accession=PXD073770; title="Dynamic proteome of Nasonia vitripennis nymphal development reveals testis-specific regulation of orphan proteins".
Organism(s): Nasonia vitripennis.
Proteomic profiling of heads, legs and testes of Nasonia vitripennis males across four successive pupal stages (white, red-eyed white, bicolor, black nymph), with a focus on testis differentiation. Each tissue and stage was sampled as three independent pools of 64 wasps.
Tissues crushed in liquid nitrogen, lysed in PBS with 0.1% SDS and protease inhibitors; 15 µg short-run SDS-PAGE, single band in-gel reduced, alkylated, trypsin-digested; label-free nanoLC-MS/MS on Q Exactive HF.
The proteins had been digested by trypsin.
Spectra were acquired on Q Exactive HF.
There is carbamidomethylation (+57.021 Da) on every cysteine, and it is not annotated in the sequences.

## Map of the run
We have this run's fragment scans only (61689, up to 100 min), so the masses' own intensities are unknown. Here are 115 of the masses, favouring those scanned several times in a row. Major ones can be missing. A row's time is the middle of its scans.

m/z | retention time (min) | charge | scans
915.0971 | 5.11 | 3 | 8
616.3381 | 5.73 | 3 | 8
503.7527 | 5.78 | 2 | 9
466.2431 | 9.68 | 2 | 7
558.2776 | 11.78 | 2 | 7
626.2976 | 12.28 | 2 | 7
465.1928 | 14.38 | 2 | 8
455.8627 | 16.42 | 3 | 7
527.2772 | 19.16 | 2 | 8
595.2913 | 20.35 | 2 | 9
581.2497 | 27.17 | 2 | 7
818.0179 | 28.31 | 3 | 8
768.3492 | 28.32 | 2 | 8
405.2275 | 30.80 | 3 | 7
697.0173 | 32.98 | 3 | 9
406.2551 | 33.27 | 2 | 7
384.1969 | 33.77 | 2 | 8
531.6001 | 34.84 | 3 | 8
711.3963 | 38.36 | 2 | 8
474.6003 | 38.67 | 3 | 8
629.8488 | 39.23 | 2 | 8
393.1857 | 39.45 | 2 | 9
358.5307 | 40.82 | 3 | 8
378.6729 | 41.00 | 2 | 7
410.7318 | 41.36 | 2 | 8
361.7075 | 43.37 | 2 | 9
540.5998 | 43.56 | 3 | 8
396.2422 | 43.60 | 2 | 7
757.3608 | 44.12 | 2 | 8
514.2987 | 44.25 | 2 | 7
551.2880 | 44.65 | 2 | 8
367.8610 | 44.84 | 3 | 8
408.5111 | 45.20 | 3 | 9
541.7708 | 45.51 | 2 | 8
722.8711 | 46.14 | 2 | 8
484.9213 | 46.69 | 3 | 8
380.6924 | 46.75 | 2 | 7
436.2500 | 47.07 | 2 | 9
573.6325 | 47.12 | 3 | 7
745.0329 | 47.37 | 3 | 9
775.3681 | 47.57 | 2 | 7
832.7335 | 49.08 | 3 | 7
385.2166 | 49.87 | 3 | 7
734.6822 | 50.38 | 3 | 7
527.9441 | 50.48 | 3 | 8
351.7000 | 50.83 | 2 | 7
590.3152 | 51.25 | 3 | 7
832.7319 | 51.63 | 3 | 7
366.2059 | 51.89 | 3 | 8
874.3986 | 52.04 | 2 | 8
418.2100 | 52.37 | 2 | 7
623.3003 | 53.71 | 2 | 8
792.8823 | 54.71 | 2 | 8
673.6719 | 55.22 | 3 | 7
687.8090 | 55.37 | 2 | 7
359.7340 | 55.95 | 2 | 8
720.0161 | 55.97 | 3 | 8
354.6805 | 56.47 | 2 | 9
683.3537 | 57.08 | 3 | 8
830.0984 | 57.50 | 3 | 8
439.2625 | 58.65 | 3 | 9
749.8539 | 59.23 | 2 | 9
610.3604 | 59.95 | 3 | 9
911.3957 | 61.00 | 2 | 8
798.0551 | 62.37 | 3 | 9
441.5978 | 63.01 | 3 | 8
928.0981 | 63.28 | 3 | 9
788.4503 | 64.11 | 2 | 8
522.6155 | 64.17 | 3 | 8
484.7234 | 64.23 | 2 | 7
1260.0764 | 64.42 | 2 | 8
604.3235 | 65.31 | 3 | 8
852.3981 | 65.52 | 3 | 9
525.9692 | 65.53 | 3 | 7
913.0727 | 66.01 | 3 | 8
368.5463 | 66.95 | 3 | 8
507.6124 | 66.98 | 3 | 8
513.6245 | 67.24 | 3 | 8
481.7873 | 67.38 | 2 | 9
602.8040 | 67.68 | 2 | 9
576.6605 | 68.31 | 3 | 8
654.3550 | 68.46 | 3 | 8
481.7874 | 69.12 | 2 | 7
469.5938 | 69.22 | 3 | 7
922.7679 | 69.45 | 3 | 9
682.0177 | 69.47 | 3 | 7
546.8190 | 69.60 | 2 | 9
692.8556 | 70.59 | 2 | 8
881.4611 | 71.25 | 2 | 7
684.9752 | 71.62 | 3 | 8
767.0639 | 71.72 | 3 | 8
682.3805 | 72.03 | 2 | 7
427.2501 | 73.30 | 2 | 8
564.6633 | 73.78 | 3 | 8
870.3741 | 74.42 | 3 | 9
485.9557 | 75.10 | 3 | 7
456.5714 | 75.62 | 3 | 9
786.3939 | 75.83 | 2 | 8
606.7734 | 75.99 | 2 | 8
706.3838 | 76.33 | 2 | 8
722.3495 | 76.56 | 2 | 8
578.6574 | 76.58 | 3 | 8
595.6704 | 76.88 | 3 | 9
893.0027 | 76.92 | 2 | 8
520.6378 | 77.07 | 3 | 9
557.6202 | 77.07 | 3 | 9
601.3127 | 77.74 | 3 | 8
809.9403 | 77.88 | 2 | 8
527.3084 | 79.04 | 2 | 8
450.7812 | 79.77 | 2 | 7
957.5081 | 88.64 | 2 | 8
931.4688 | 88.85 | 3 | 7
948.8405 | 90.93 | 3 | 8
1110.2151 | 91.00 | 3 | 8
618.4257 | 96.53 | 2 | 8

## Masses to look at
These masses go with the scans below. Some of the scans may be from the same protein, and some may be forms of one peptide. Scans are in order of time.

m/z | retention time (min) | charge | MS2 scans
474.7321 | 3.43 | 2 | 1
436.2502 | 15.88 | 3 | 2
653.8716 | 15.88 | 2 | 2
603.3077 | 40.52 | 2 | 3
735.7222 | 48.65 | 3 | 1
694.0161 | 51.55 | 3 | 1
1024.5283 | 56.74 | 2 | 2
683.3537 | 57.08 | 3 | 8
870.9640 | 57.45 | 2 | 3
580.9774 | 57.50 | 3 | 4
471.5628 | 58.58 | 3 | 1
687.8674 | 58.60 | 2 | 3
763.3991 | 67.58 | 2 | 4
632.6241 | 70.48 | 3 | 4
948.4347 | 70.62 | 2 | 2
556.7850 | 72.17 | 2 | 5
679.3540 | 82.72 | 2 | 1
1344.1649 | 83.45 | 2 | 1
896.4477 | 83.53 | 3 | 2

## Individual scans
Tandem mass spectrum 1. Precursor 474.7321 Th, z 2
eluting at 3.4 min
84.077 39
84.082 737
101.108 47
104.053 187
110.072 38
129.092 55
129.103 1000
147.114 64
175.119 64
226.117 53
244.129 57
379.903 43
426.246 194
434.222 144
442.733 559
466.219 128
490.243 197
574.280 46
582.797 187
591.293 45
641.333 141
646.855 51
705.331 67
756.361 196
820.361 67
Proposed peptide: KDNTPAM[Oxidation]R (99%)
From: Protein disulfide-isomerase (100121753, A0A7M7G6G1)
Matched peaks: imm. K-17 (84.082); a1 (101.108); imm. M (104.053); y1 (175.119); b2-18 (226.117); b2 (244.129); y4-64 (426.246); precursor-64^2 (442.733); precursor-17^2 (466.219); y4 (490.243); y5 (591.293); y6-64 (641.333); y6 (705.331); y7-64 (756.361); y7 (820.361)

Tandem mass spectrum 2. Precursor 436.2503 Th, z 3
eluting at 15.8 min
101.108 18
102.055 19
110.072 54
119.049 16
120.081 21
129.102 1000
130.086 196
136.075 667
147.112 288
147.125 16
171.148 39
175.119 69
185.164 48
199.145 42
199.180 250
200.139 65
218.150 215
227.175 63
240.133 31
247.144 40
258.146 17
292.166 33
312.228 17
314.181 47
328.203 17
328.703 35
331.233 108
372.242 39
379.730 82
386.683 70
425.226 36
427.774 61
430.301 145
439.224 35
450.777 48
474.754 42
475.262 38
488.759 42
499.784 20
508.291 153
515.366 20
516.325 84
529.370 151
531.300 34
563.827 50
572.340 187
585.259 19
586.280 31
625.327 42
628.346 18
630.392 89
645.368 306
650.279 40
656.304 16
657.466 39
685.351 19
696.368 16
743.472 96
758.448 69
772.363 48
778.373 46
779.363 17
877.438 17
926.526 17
Proposed peptide: YKDNEKVVIAK (99%)
From: Protein disulfide-isomerase (100121753, A0A7M7G6G1)
Matched peaks: imm. K (101.108); imm. E (102.055); y1-18 (129.102); y1-17 (130.086); imm. Y (136.075); y1 (147.112); int. VV-28 (171.148); int. VV (199.145); y2-18 (200.139); y2 (218.150); int. EK-18 (240.133); int. EK (258.146); b2 (292.166); int. VVI (312.228); y3 (331.233); y4 (430.301); b7^2 (439.224); y8^2 (450.777); b8^2 (488.759); y9-17^2 (499.784); y9^2 (508.291); y5 (529.370); y10-17^2 (563.827); y10^2 (572.340); b5 (650.279); y6 (657.466); b6 (778.373); b7 (877.438)

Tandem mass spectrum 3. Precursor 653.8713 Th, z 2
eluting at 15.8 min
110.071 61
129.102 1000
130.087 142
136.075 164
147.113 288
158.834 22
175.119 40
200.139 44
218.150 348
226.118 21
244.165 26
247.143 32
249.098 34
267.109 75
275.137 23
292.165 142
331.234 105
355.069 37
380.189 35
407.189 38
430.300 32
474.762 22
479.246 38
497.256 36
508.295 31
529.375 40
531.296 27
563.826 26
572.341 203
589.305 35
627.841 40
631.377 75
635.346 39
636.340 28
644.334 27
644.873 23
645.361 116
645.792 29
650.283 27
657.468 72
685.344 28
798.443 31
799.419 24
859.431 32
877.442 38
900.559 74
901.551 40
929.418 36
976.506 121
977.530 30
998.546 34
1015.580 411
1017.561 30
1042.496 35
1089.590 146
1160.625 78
The same neutral mass as scan 2, at another charge and at about the same time. Recurring here: that scan's y1, y2, y3, y4, y5, y6, y9^2 and y10^2.
Proposed peptide: YKDNEKVVIAK (99%)
From: Protein disulfide-isomerase (100121753, A0A7M7G6G1)
Matched peaks: y1-18 (129.102); y1-17 (130.087); imm. Y (136.075); y1 (147.113); y2-18 (200.139); y2 (218.150); b2-17 (275.137); b2 (292.165); y3 (331.234); b3 (407.189); y4 (430.300); y9^2 (508.295); y5 (529.375); y10-17^2 (563.826); y10^2 (572.341); precursor-18^2 (644.873); precursor-17^2 (645.361); b5 (650.283); y6 (657.468); b7-18 (859.431); b7 (877.442); y8 (900.559); b8 (976.506); y9-17 (998.546); y9 (1015.580); b9 (1089.590); b10 (1160.625)

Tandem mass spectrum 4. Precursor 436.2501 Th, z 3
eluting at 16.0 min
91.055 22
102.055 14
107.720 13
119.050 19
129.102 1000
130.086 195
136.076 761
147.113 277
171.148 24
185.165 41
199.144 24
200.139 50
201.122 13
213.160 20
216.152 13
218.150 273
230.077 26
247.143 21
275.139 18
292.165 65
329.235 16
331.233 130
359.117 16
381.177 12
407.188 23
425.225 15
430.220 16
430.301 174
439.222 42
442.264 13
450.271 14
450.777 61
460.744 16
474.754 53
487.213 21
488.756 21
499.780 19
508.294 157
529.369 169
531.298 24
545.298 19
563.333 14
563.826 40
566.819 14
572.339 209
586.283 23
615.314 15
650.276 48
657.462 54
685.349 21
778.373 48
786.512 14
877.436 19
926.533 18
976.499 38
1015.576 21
Same neutral mass as scan 3, at another charge and at about the same time. Shared peaks include that scan's y2, y3, y4, y5, y6, y9, y9^2 and y10^2.
Proposed peptide: YKDNEKVVIAK (99%)
From: Protein disulfide-isomerase (100121753, A0A7M7G6G1)
Matched peaks: imm. E (102.055); y1-18 (129.102); y1-17 (130.086); imm. Y (136.076); y1 (147.113); int. VV-28 (171.148); int. VI-28 (185.165); int. VV (199.144); y2-18 (200.139); y2-17 (201.122); int. VI (213.160); y2 (218.150); int. DN (230.077); b2-17 (275.139); b2 (292.165); y6^2 (329.235); y3 (331.233); int. DNE (359.117); b6-17^2 (381.177); b3 (407.188); b7-18^2 (430.220); y4 (430.301); b7^2 (439.222); y8-17^2 (442.264); y8^2 (450.777); int. KDNE (487.213); b8^2 (488.756); y9-17^2 (499.780); y9^2 (508.294); y5 (529.369); b9^2 (545.298); y10-18^2 (563.333); y10-17^2 (563.826); y10^2 (572.339); b5 (650.276); y6 (657.462); b6 (778.373); y7 (786.512); b7 (877.436); b8 (976.499); y9 (1015.576)

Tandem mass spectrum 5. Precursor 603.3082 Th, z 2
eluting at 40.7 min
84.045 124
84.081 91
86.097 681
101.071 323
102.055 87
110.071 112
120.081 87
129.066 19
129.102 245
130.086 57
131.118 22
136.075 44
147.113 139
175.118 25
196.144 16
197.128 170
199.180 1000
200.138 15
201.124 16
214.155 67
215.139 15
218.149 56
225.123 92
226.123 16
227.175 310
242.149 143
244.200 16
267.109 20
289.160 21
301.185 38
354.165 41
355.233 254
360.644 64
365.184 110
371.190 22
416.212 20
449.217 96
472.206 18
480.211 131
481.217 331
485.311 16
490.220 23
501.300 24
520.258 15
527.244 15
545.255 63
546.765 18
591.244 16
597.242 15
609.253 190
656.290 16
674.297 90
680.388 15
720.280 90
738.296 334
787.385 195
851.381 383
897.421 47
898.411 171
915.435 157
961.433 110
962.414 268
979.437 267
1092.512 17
Proposed peptide: LIQLEEDM[Oxidation]AK (99%)
From: Protein disulfide-isomerase (100121753, A0A7M7G6G1)
Matched peaks: imm. E-18 (84.045); imm. K-17 (84.081); imm. L/I (86.097); imm. Q (101.071); imm. E (102.055); y1-18 (129.102); y1-17 (130.086); y1 (147.113); a2 (199.180); y2-18 (200.138); y2-17 (201.124); int. IQ-28 (214.155); y2 (218.149); b2 (227.175); int. IQ (242.149); y3-64 (301.185); b3 (355.233); y6-18^2 (360.644); y3 (365.184); int. QLE (371.190); y4-64 (416.212); y4 (480.211); y8-18^2 (481.217); y8^2 (490.220); y5-64 (545.255); y9^2 (546.765); y5-18 (591.244); y5 (609.253); y6-64 (674.297); y6-18 (720.280); y6 (738.296); y7-64 (787.385); y7 (851.381); y8-64 (915.435); y8-18 (961.433); y8-17 (962.414); y8 (979.437); y9 (1092.512)

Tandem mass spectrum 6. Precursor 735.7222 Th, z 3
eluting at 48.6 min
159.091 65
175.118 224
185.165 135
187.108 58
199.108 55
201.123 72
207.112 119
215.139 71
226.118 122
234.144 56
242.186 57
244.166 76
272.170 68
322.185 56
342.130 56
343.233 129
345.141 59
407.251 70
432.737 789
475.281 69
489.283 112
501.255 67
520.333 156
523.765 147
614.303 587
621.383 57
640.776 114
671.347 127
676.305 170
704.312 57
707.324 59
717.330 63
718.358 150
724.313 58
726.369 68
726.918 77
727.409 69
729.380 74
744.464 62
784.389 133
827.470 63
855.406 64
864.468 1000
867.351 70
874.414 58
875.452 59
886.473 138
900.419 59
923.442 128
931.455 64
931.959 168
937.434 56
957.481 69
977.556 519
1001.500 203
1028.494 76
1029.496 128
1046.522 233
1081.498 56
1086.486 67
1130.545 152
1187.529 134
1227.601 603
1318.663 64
Proposed peptide: RHLLTQDLPEDWDKNPVK via the M+1 peak (99%)
From: Protein disulfide-isomerase (100121753, A0A7M7G6G1)
Matched peaks: imm. W (159.091); int. LT (215.139); int. PED (342.130); y3 (343.233); int. TQD (345.141); b3 (407.251); b7^2 (432.737); b8^2 (489.283); y8^2 (501.255); b4 (520.333); y10^2 (614.303); b5 (621.383); precursor-18^3 (729.380); b7 (864.468); y7 (886.473); b15^2 (931.455); b15^2 iso1 (931.959); b8 (977.556); y8 (1001.500); y9 (1130.545); y10 (1227.601); b11 (1318.663)

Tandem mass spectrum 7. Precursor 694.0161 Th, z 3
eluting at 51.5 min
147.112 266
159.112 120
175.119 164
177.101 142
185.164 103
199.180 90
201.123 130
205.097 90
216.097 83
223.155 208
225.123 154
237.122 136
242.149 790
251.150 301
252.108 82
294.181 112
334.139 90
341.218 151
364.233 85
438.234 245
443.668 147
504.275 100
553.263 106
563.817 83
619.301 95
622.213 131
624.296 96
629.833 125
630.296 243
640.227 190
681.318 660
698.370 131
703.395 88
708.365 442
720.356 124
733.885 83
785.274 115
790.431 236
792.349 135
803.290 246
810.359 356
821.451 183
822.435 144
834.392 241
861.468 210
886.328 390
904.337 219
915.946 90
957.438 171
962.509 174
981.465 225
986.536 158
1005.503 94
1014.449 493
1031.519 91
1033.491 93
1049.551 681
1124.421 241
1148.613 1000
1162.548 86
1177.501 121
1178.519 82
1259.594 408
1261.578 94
Proposed peptide: HLLTQDLPEDW[Dioxidation]DKNPVK (30%); else other (70%)
From: Protein disulfide-isomerase (100121753, A0A7M7G6G1), if the peptide is right
Matched peaks: y1 (147.112); a2 (223.155); b2 (251.150); b3 (364.233); y10^2 (630.296); b6 (708.365); b7 (821.451); y8 (1033.491); y10 (1259.594)

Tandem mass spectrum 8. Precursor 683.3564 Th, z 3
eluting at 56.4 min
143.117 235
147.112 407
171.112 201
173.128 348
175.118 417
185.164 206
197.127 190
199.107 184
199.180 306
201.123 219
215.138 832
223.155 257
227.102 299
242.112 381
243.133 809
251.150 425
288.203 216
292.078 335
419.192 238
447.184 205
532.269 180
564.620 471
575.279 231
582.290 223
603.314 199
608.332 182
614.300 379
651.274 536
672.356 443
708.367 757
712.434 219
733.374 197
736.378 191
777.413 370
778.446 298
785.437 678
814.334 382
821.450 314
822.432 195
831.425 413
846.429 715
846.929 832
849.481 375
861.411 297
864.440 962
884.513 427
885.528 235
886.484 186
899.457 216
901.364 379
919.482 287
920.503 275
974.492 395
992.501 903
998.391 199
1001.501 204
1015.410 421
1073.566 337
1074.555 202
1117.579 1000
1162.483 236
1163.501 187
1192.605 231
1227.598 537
Proposed peptide: HLLTQDLPEDWDKNPVK (90%)
From: Protein disulfide-isomerase (100121753, A0A7M7G6G1)
Matched peaks: y1 (147.112); a2 (223.155); b2 (251.150); y10^2 (614.300); b6 (708.367); b7 (821.450); y7 (886.484); y15^2 (899.457); y8 (1001.501); y10 (1227.598)
Apparently also in the isolation window: LSDKEVLVFNSYCEQSK (3+), giving b2 (201.123); y5 (651.274); b6 (672.356); b7 (785.437); y6 (814.334); y7 (901.364); y8 (1015.410); y9 (1162.483)

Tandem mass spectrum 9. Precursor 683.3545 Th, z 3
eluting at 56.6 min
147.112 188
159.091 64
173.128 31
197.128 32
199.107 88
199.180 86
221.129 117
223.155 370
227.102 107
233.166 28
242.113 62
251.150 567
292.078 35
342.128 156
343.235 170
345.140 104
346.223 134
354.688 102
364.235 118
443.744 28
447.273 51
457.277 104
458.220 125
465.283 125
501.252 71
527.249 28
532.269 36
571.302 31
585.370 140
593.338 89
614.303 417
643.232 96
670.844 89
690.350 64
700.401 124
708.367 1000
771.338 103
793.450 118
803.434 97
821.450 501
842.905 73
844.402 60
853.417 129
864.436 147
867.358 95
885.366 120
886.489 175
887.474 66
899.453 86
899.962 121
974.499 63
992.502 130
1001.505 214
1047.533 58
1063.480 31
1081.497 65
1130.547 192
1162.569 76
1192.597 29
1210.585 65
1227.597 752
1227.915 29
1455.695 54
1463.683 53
Same precursor as scan 8 and at about the same time. The peaks in common include scan 8's b6, b7, y1, y7, y8, y10, y10^2 and y15^2.
Proposed peptide: HLLTQDLPEDWDKNPVK (99%)
From: Protein disulfide-isomerase (100121753, A0A7M7G6G1)
Matched peaks: y1 (147.112); imm. W (159.091); int. PV (197.128); int. PE-28 (199.107); a2 (223.155); int. PE (227.102); b2 (251.150); int. PED (342.128); y3 (343.235); int. TQD (345.140); b3-18 (346.223); b6^2 (354.688); b3 (364.235); y7^2 (443.744); b4-18 (447.273); y4 (457.277); b4 (465.283); y8^2 (501.252); y5 (585.370); b5 (593.338); y10^2 (614.303); int. PEDWD (643.232); y11^2 (670.844); b6-18 (690.350); y6 (700.401); b6 (708.367); a7 (793.450); b7-18 (803.434); b7 (821.450); y14^2 (842.905); b14-18^2 (844.402); b14^2 (853.417); y7 (886.489); y15^2 (899.453); y15^2 iso1 (899.962); y8 (1001.505); b9 (1047.533); y9 (1130.547); b10 (1162.569); y10-17 (1210.585); y10 (1227.597); y12 (1455.695); b12 (1463.683)

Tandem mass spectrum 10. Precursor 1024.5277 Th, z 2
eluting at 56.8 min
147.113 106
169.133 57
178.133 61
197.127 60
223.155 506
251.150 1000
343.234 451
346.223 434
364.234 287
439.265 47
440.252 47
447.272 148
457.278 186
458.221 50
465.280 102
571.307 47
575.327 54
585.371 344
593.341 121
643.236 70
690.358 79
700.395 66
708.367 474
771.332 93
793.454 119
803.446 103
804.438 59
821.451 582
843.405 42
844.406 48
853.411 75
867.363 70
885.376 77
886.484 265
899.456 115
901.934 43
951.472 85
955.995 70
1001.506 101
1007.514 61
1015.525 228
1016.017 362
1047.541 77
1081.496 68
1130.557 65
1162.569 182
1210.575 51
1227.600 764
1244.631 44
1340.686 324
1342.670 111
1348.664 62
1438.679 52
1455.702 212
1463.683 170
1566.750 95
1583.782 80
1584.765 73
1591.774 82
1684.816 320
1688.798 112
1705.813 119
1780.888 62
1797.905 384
Same neutral mass as scan 9, in a different charge state and at about the same time. Recurring here: scan 9's y5, y6, y7, y8, y9, y10, y12 and y15^2.
Proposed peptide: HLLTQDLPEDWDKNPVK (99%)
From: Protein disulfide-isomerase (100121753, A0A7M7G6G1)
Matched peaks: y1 (147.113); int. PV-28 (169.133); int. PV (197.127); a2 (223.155); b2 (251.150); y3 (343.234); b3-18 (346.223); b3 (364.234); y4-18 (439.265); y4-17 (440.252); b4-18 (447.272); y4 (457.278); int. LTQD (458.221); b4 (465.280); b5-18 (575.327); y5 (585.371); b5 (593.341); int. PEDWD (643.236); b6-18 (690.358); y6 (700.395); b6 (708.367); int. PEDWDK (771.332); a7 (793.454); b7-18 (803.446); b7 (821.451); b14-18^2 (844.406); b14^2 (853.411); y7 (886.484); y15^2 (899.456); b15^2 (901.934); b16^2 (951.472); y16^2 (955.995); y8 (1001.506); precursor-18^2 (1015.525); precursor-17^2 (1016.017); b9 (1047.541); y9 (1130.557); b10 (1162.569); y10-17 (1210.575); y10 (1227.600); y11 (1340.686); b11 (1348.664); y12-17 (1438.679); y12 (1455.702); b12 (1463.683); y13-17 (1566.750); y13 (1583.782); b13 (1591.774); y14 (1684.816); b14-17 (1688.798); b14 (1705.813); y15-17 (1780.888); y15 (1797.905)

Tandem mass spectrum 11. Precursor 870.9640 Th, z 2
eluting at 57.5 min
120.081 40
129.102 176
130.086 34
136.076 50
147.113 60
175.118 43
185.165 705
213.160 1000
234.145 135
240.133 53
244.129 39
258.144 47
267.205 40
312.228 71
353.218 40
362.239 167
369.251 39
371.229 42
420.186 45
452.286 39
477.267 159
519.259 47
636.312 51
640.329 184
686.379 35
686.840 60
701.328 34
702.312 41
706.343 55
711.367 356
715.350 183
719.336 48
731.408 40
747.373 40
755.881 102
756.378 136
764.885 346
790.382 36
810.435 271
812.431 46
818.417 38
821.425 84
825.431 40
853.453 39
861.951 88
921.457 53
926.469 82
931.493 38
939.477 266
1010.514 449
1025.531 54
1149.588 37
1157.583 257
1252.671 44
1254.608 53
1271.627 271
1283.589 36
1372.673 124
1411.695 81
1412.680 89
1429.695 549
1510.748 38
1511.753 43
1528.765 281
Proposed peptide: VLVGTNFAEVAYDKSK (99%)
From: Protein disulfide-isomerase (100121753, A0A7M7G6G1)
Matched peaks: imm. F (120.081); y1-18 (129.102); y1-17 (130.086); imm. Y (136.076); y1 (147.113); a2 (185.165); b2 (213.160); y2 (234.145); int. VGT-18 (240.133); int. DK (244.129); int. VGT (258.144); b3 (312.228); y3 (362.239); b4 (369.251); int. LVGT (371.229); int. GTNF (420.186); b5-18 (452.286); y4 (477.267); y11^2 (636.312); y5 (640.329); y12^2 (686.840); y13-18^2 (706.343); y6 (711.367); y13^2 (715.350); b7 (731.408); y14-18^2 (755.881); y14-17^2 (756.378); y14^2 (764.885); y7 (810.435); y15^2 (821.425); precursor-18^2 (861.951); b9 (931.493); y8 (939.477); y9 (1010.514); y10 (1157.583); y11-17 (1254.608); y11 (1271.627); y12 (1372.673); y13-18 (1411.695); y13-17 (1412.680); y13 (1429.695); y14-18 (1510.748); y14-18 iso1 (1511.753); y14 (1528.765)

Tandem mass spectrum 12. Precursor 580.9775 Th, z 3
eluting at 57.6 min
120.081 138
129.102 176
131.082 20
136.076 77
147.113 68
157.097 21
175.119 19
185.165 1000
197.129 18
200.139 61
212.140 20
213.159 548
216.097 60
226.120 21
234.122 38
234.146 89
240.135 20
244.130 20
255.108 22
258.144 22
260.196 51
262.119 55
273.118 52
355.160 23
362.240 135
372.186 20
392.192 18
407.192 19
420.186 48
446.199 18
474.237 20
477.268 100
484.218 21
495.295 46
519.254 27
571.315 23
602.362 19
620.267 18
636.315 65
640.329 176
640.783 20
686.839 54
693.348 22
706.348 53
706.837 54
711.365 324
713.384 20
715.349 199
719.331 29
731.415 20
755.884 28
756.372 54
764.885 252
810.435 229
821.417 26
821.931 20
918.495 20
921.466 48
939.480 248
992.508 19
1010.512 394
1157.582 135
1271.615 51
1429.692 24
Same neutral mass as scan 11, at another charge and at about the same time. Shared peaks include scan 11's y9, y10, y11, y11^2, y12^2, y13, y13^2 and y14^2.
Proposed peptide: VLVGTNFAEVAYDKSK (99%)
From: Protein disulfide-isomerase (100121753, A0A7M7G6G1)
Matched peaks: imm. F (120.081); y1-18 (129.102); imm. Y (136.076); y1 (147.113); int. VG (157.097); a2 (185.165); b2 (213.159); int. TN (216.097); int. NF-28 (234.122); y2 (234.146); int. VGT-18 (240.135); int. DK (244.130); int. GTN-18 (255.108); int. VGT (258.144); int. NF (262.119); int. GTN (273.118); y3 (362.240); int. VGTN (372.186); int. YDK (407.192); int. GTNF (420.186); y4 (477.268); y11^2 (636.315); y5 (640.329); y12^2 (686.839); y13-18^2 (706.348); y13-17^2 (706.837); y6 (711.365); y13^2 (715.349); y14-18^2 (755.884); y14-17^2 (756.372); y14^2 (764.885); y7 (810.435); y8-18 (921.466); y8 (939.480); y9-18 (992.508); y9 (1010.512); y10 (1157.582); y11 (1271.615); y13 (1429.692)

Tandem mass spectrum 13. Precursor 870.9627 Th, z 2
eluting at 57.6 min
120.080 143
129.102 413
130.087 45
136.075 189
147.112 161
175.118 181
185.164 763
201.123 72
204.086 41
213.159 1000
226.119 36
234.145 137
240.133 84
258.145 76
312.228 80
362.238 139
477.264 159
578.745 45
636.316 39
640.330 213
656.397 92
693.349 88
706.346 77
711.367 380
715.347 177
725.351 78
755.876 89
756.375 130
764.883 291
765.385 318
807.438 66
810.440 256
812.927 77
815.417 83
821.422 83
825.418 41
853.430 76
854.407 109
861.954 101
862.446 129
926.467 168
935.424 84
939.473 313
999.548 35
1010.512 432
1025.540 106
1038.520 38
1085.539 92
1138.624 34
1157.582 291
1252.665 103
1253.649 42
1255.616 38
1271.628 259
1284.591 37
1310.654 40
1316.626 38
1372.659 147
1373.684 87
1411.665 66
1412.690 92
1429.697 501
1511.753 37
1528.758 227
The same neutral mass as scan 12, in a different charge state and at about the same time. Shared peaks include that scan's y8, y9, y10, y11, y11^2, y13, y13^2 and y14^2.
Proposed peptide: VLVGTNFAEVAYDKSK (99%)
From: Protein disulfide-isomerase (100121753, A0A7M7G6G1)
Matched peaks: imm. F (120.080); y1-18 (129.102); y1-17 (130.087); imm. Y (136.075); y1 (147.112); a2 (185.164); b2 (213.159); y2 (234.145); int. VGT-18 (240.133); int. VGT (258.145); b3 (312.228); y3 (362.238); y4 (477.264); y11^2 (636.316); y5 (640.330); y6-18 (693.349); y13-18^2 (706.346); y6 (711.367); y13^2 (715.347); y14-18^2 (755.876); y14-17^2 (756.375); y14^2 (764.883); y14^2 iso1 (765.385); y7 (810.440); y15^2 (821.422); precursor-18^2 (861.954); precursor-17^2 (862.446); y8 (939.473); y9 (1010.512); y10 (1157.582); y11 (1271.628); y12 (1372.659); y13-18 (1411.665); y13 (1429.697); y14-17 (1511.753); y14 (1528.758)

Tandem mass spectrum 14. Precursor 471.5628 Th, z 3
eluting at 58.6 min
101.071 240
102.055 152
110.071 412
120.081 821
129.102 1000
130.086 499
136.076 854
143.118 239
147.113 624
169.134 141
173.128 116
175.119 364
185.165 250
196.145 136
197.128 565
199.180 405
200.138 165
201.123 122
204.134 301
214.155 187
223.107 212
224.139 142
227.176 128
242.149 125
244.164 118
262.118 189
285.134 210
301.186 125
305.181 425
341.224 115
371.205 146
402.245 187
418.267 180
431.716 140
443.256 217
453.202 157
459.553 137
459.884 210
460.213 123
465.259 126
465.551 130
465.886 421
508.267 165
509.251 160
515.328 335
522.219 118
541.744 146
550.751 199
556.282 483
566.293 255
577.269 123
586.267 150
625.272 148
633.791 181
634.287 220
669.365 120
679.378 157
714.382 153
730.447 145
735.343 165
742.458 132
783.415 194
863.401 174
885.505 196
Proposed peptide: no confident match

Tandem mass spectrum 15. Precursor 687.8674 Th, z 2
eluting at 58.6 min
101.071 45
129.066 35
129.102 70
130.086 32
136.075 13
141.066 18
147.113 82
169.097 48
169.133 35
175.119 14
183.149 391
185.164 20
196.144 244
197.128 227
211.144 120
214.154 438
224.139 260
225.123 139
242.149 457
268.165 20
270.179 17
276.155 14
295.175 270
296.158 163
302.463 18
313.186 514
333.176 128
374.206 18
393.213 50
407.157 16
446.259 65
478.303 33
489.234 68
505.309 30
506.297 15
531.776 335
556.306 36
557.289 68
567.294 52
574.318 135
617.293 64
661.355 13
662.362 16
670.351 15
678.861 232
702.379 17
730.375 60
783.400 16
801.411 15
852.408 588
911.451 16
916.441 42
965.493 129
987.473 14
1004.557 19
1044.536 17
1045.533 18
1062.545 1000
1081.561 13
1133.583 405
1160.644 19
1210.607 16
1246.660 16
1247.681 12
Proposed peptide: QLAPIYDQLGEK (99%)
From: Protein disulfide-isomerase (100121753, A0A7M7G6G1)
Matched peaks: a1 (101.071); y1-18 (129.102); y1-17 (130.086); imm. Y (136.075); y1 (147.113); int. AP (169.097); int. PI-28 (183.149); int. PI (211.144); a2 (214.154); b2-18 (224.139); b2-17 (225.123); b2 (242.149); y2 (276.155); b3-18 (295.175); b3-17 (296.158); b3 (313.186); y3 (333.176); int. PIY (374.206); b4-17 (393.213); int. YDQ (407.157); y4 (446.259); int. PIYD (489.234); b5-18 (505.309); b5-17 (506.297); y9^2 (531.776); y5-18 (556.306); y5-17 (557.289); y10^2 (567.294); y5 (574.318); int. PIYDQ (617.293); precursor-18^2 (678.861); int. PIYDQL (730.375); b7-18 (783.400); b7 (801.411); y7 (852.408); y8 (965.493); y9-18 (1044.536); y9-18 iso1 (1045.533); y9 (1062.545); b10-18 (1081.561); y10 (1133.583); b11-18 (1210.607); y11 (1246.660)

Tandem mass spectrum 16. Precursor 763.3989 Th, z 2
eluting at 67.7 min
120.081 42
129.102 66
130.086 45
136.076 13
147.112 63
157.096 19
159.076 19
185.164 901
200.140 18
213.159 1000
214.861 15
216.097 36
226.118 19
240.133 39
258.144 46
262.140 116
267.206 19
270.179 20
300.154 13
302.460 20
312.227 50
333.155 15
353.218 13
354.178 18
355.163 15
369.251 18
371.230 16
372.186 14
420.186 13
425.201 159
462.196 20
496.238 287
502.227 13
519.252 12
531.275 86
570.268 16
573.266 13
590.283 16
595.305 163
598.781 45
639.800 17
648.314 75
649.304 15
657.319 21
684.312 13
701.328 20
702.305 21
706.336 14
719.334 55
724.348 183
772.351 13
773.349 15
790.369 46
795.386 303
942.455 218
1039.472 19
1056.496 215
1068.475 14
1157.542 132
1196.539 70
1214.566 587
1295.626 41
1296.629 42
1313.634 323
Relative to scan 12, this peptide measures about 215.13 Da lighter. Recurring here: scan 12's b2 and y1. Moved by the same mass: scan 12's y4 to 262.140 (y2 here), y5 to 425.201 (y3 here), y6 to 496.238 (y4 here), y7 to 595.305 (y5 here), y8 to 724.348 (y6 here).
Proposed peptide: VLVGTNFAEVAYDK (99%)
From: Protein disulfide-isomerase (100121753, A0A7M7G6G1)
Matched peaks: imm. F (120.081); y1-18 (129.102); y1-17 (130.086); imm. Y (136.076); y1 (147.112); int. VG (157.096); int. GT (159.076); a2 (185.164); b2 (213.159); int. TN (216.097); int. VGT-18 (240.133); int. VGT (258.144); y2 (262.140); int. LVG (270.179); int. AEV (300.154); b3 (312.227); int. NFA (333.155); b4 (369.251); int. LVGT (371.230); int. VGTN (372.186); int. GTNF (420.186); y3 (425.201); int. NFAE (462.196); y4 (496.238); y10-18^2 (570.268); y5 (595.305); y11-18^2 (598.781); y12-18^2 (648.314); y12^2 (657.319); y6-18 (706.336); y6 (724.348); y7 (795.386); y8 (942.455); y9-17 (1039.472); y9 (1056.496); y10 (1157.542); y11 (1214.566); y12-18 (1295.626); y12-18 iso1 (1296.629); y12 (1313.634)

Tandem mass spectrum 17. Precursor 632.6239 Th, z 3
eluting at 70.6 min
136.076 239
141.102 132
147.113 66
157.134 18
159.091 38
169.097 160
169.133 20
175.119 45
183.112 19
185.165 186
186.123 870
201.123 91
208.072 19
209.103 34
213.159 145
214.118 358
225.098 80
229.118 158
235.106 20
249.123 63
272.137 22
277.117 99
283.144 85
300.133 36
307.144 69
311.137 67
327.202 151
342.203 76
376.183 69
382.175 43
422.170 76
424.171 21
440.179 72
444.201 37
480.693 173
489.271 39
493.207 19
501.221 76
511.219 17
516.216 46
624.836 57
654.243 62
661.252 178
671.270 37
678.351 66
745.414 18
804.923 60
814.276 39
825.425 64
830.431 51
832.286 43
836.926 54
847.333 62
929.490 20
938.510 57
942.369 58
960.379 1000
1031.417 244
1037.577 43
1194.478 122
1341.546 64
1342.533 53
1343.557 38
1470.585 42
Proposed peptide: NVLVEFYAP[Oxidation]WCGHCK (80%); else NVLVEFYAPW[Oxidation]CGHCK (10%)
Positional isomers that this scan does not fully resolve.
From: Protein disulfide-isomerase (100121753, A0A7M7G6G1)
Matched peaks, taking the likeliest candidate: imm. Y (136.076); y1 (147.113); imm. W (159.091); int. VL-28 (185.165); a2 (186.123); int. VE-28 (201.123); int. VL (213.159); b2 (214.118); int. VE (229.118); int. YA (235.106); int. EF-28 (249.123); int. P[Oxidation]W-28 (272.137); int. EF (277.117); int. FY-28 (283.144); int. P[Oxidation]W (300.133); y2 (307.144); int. FY (311.137); b3 (327.202); int. LVE (342.203); int. VEF (376.183); int. FYA (382.175); int. EFY-18 (422.170); y6^2 (424.171); int. EFY (440.179); y3 (444.201); y7^2 (480.693); int. LVEF (489.271); y4 (501.221); int. EFYA (511.219); y8^2 (516.216); int. P[Oxidation]WCGH (654.243); y5 (661.252); int. P[Oxidation]WCGHC (814.276); y6 (847.333); y7 (960.379); y8 (1031.417); y9 (1194.478); y10 (1341.546); y11 (1470.585)

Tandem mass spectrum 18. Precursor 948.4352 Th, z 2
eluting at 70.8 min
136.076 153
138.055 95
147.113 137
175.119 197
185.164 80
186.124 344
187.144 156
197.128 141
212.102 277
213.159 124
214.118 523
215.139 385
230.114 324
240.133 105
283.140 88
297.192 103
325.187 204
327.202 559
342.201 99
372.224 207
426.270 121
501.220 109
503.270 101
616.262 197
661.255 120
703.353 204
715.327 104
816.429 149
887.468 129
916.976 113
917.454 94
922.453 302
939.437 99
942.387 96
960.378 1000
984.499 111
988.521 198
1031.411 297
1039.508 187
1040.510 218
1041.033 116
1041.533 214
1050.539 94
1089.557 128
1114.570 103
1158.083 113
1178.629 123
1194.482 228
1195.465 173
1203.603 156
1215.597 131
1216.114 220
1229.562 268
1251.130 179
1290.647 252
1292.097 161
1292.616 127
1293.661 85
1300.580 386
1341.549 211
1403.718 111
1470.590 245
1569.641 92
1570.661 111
Proposed peptide: NVLVEFYAPW[Oxidation]CGHCK (70%); else other (30%)
From: Protein disulfide-isomerase (100121753, A0A7M7G6G1), if the peptide is right
Matched peaks: imm. Y (136.076); y1 (147.113); a2 (186.124); b2 (214.118); b3 (327.202); int. LVE (342.201); b4 (426.270); y4 (501.220); y5 (661.255); y7 (960.378); y8 (1031.411); y9 (1194.482); y10 (1341.549); y11 (1470.590)

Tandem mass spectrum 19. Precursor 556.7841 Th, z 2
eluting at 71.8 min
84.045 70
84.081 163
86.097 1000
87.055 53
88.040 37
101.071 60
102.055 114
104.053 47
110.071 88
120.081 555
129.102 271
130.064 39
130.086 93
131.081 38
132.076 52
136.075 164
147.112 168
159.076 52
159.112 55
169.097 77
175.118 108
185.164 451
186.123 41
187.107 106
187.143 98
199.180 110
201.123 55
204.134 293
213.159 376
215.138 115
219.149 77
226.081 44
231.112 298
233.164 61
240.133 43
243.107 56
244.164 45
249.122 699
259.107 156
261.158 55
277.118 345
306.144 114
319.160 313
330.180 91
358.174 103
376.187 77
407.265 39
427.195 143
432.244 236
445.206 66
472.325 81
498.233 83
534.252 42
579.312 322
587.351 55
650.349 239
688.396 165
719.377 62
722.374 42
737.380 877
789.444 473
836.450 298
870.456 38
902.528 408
Proposed peptide: EFVSAFLDGK (99%)
From: Protein disulfide-isomerase (100121753, A0A7M7G6G1)
Matched peaks: imm. E-18 (84.045); imm. K-17 (84.081); imm. L/I (86.097); imm. D (88.040); a1 (102.055); imm. F (120.081); y1-18 (129.102); y1-17 (130.086); int. SA-28 (131.081); y1 (147.112); int. SA (159.076); y2-18 (186.123); y2-17 (187.107); y2 (204.134); int. FL-28 (233.164); a2 (249.122); b2-18 (259.107); int. FL (261.158); b2 (277.118); int. SAF (306.144); y3 (319.160); b3-18 (358.174); b3 (376.187); y4 (432.244); b4-18 (445.206); b5 (534.252); y5 (579.312); y6 (650.349); y7-18 (719.377); y7 (737.380); y8 (836.450)

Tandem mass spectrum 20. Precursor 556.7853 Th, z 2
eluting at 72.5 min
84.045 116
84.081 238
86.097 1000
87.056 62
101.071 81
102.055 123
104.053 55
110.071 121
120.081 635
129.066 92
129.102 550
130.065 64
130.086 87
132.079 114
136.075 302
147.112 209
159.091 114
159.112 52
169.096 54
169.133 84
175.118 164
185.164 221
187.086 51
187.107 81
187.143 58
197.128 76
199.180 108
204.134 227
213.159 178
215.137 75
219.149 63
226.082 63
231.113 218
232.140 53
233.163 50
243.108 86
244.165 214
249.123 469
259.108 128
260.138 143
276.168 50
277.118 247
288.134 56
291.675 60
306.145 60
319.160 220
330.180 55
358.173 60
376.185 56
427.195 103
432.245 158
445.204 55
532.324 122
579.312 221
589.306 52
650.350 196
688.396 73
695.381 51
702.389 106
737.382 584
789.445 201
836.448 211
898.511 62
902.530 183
The same precursor as scan 19. The peaks in common include that scan's y1, y2, y3, y4, y5, y6, y7 and y8.
Proposed peptide: EFVSAFLDGK (99%)
From: Protein disulfide-isomerase (100121753, A0A7M7G6G1)
Matched peaks: imm. E-18 (84.045); imm. K-17 (84.081); imm. L/I (86.097); a1 (102.055); imm. F (120.081); y1-18 (129.102); y1-17 (130.086); y1 (147.112); y2-17 (187.107); y2 (204.134); a2 (249.123); b2-18 (259.108); b2 (277.118); int. SAF-18 (288.134); int. SAF (306.145); y3 (319.160); b3-18 (358.173); b3 (376.185); y4 (432.245); b4-18 (445.204); y5 (579.312); y6 (650.350); y7 (737.382); y8 (836.448)

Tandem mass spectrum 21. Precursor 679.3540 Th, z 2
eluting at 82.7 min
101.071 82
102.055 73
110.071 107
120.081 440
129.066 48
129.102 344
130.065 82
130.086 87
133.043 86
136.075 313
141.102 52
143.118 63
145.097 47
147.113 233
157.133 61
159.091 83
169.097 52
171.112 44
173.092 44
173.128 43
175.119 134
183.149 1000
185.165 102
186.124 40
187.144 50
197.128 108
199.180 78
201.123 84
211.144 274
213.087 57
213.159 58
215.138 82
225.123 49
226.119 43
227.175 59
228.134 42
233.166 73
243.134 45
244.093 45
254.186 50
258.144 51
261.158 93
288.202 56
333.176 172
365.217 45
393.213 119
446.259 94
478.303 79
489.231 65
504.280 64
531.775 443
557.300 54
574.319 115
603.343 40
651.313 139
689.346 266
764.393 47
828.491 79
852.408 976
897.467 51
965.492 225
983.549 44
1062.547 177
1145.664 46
Compared with scan 15, this peptide measures about 17.03 Da lighter. Recurring here: scan 15's y1, y3, y4, y5, y7, y8, y9 and y9^2. Shifted by that mass: scan 15's b2 to 225.123.
Proposed peptide: [Gln->pyro-Glu]-QLAPIYDQLGEK (99%)
From: Protein disulfide-isomerase (100121753, A0A7M7G6G1)
Matched peaks: imm. Q (101.071); imm. E (102.055); y1-18 (129.102); y1-17 (130.086); imm. Y (136.075); int. AP-28 (141.102); int. LG-28 (143.118); y1 (147.113); int. AP (169.097); int. LG (171.112); int. PI-28 (183.149); a2 (197.128); int. PI (211.144); b2 (225.123); int. DQ (244.093); y2-18 (258.144); y3 (333.176); a4 (365.217); b4 (393.213); y4 (446.259); int. PIYD (489.231); y9^2 (531.775); y5 (574.319); y6 (689.346); y7 (852.408); y8 (965.492); y9 (1062.547)

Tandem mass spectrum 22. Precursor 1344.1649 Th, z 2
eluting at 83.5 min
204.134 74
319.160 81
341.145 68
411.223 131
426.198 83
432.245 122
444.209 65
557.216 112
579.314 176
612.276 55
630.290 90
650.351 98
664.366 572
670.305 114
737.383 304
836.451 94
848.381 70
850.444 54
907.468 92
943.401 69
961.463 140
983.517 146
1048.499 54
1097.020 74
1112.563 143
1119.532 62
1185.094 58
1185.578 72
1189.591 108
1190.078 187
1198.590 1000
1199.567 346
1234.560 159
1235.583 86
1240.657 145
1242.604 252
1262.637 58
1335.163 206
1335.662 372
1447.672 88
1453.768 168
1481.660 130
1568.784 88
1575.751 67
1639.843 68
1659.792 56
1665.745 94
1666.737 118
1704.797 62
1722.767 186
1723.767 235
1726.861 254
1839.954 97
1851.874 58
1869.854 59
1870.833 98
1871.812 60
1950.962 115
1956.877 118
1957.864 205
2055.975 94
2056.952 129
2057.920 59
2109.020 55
Against scan 20, this peptide measures about 1574.76 Da heavier. The peaks in common include that scan's y2, y3, y4, y5, y6, y7 and y8. Moved by the same mass: scan 20's b2 to 1851.874 (b16 here), b3 to 1950.962 (b17 here).
Proposed peptide: YKPENSEISADNVKEFVSAFLDGK (99%)
From: Protein disulfide-isomerase (100121753, A0A7M7G6G1)
Matched peaks: y2 (204.134); y3 (319.160); int. PEN (341.145); y4 (432.245); int. NSEI (444.209); y5 (579.314); y6 (650.351); int. PENSEI (670.305); y7 (737.383); y8 (836.451); b7 (848.381); b8 (961.463); y9 (983.517); b9 (1048.499); y10 (1112.563); b10 (1119.532); b21^2 (1185.094); y22-18^2 (1189.591); y22-17^2 (1190.078); y22^2 (1198.590); b11 (1234.560); y11 (1240.657); b22^2 (1242.604); y23^2 (1262.637); precursor-18^2 (1335.163); precursor-17^2 (1335.662); b13 (1447.672); y13 (1453.768); y14 (1568.784); b14 (1575.751); y15 (1639.843); b15 (1704.797); y16 (1726.861); y17 (1839.954); b16 (1851.874); b17 (1950.962); b19 (2109.020)

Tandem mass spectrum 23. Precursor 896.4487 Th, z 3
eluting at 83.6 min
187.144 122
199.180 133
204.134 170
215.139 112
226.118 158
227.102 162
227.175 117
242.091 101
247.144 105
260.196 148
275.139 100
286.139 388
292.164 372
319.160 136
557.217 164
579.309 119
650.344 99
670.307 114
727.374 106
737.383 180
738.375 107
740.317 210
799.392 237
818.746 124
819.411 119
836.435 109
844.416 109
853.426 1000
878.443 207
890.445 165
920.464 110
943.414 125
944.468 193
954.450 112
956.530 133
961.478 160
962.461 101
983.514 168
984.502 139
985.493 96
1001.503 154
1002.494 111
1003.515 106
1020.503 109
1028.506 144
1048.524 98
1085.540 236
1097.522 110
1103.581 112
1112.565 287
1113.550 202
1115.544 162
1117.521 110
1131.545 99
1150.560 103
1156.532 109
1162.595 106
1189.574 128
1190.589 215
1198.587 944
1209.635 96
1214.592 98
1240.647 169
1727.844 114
Same neutral mass as scan 22, at another charge and at about the same time. Shared peaks include scan 22's y5, y6, y7, y8, y9, y10, y11 and y22^2.
Proposed peptide: YKPENSEISADNVKEFVSAFLDGK (99%)
From: Protein disulfide-isomerase (100121753, A0A7M7G6G1)
Matched peaks: y2 (204.134); b2-17 (275.139); int. LDG (286.139); b2 (292.164); y3 (319.160); int. PENSE (557.217); y5 (579.309); y6 (650.344); y13^2 (727.374); y7 (737.383); y22^3 (799.392); y8-17 (819.411); y8 (836.435); precursor-18^3 (890.445); y17^2 (920.464); b8 (961.478); y9 (983.514); y19^2 (1028.506); y20^2 (1085.540); y10 (1112.565); y22-18^2 (1189.574); y22^2 (1198.587); y11 (1240.647)

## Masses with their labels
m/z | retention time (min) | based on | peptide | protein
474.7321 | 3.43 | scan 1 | KDNTPAM[Oxidation]R | Protein disulfide-isomerase (A0A7M7G6G1)
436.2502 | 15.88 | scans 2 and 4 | YKDNEKVVIAK | Protein disulfide-isomerase (A0A7M7G6G1)
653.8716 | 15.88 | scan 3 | YKDNEKVVIAK | Protein disulfide-isomerase (A0A7M7G6G1)
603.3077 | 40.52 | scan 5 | LIQLEEDM[Oxidation]AK | Protein disulfide-isomerase (A0A7M7G6G1)
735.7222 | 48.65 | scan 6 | RHLLTQDLPEDWDKNPVK via the M+1 peak | Protein disulfide-isomerase (A0A7M7G6G1)
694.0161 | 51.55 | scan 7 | HLLTQDLPEDW[Dioxidation]DKNPVK (only a guess) | Protein disulfide-isomerase (A0A7M7G6G1), if the peptide is right
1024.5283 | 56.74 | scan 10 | HLLTQDLPEDWDKNPVK | Protein disulfide-isomerase (A0A7M7G6G1)
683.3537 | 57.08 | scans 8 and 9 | HLLTQDLPEDWDKNPVK | Protein disulfide-isomerase (A0A7M7G6G1)
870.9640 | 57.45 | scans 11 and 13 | VLVGTNFAEVAYDKSK | Protein disulfide-isomerase (A0A7M7G6G1)
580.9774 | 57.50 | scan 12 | VLVGTNFAEVAYDKSK | Protein disulfide-isomerase (A0A7M7G6G1)
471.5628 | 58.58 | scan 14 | unassigned | -
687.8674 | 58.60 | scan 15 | QLAPIYDQLGEK | Protein disulfide-isomerase (A0A7M7G6G1)
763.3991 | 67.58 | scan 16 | VLVGTNFAEVAYDK | Protein disulfide-isomerase (A0A7M7G6G1)
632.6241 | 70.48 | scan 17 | NVLVEFYAP[Oxidation]WCGHCK (site uncertain) | Protein disulfide-isomerase (A0A7M7G6G1)
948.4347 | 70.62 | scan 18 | NVLVEFYAPW[Oxidation]CGHCK (uncertain) | Protein disulfide-isomerase (A0A7M7G6G1), if the peptide is right
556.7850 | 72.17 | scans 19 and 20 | EFVSAFLDGK | Protein disulfide-isomerase (A0A7M7G6G1)
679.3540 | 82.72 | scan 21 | [Gln->pyro-Glu]-QLAPIYDQLGEK | Protein disulfide-isomerase (A0A7M7G6G1)
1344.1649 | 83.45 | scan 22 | YKPENSEISADNVKEFVSAFLDGK | Protein disulfide-isomerase (A0A7M7G6G1)
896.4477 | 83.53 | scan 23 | YKPENSEISADNVKEFVSAFLDGK | Protein disulfide-isomerase (A0A7M7G6G1)

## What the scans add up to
- Scans 1, 2, 3, 4, 5, 6, 8, 9, 10, 11, 12, 13, 15, 16, 17, 19, 20, 21, 22 and 23: 11 peptides of Protein disulfide-isomerase (100121753, A0A7M7G6G1). These scans cover residues 308-349 and 352-423 of its 496 residues. Scans 7 and 18 may belong here too.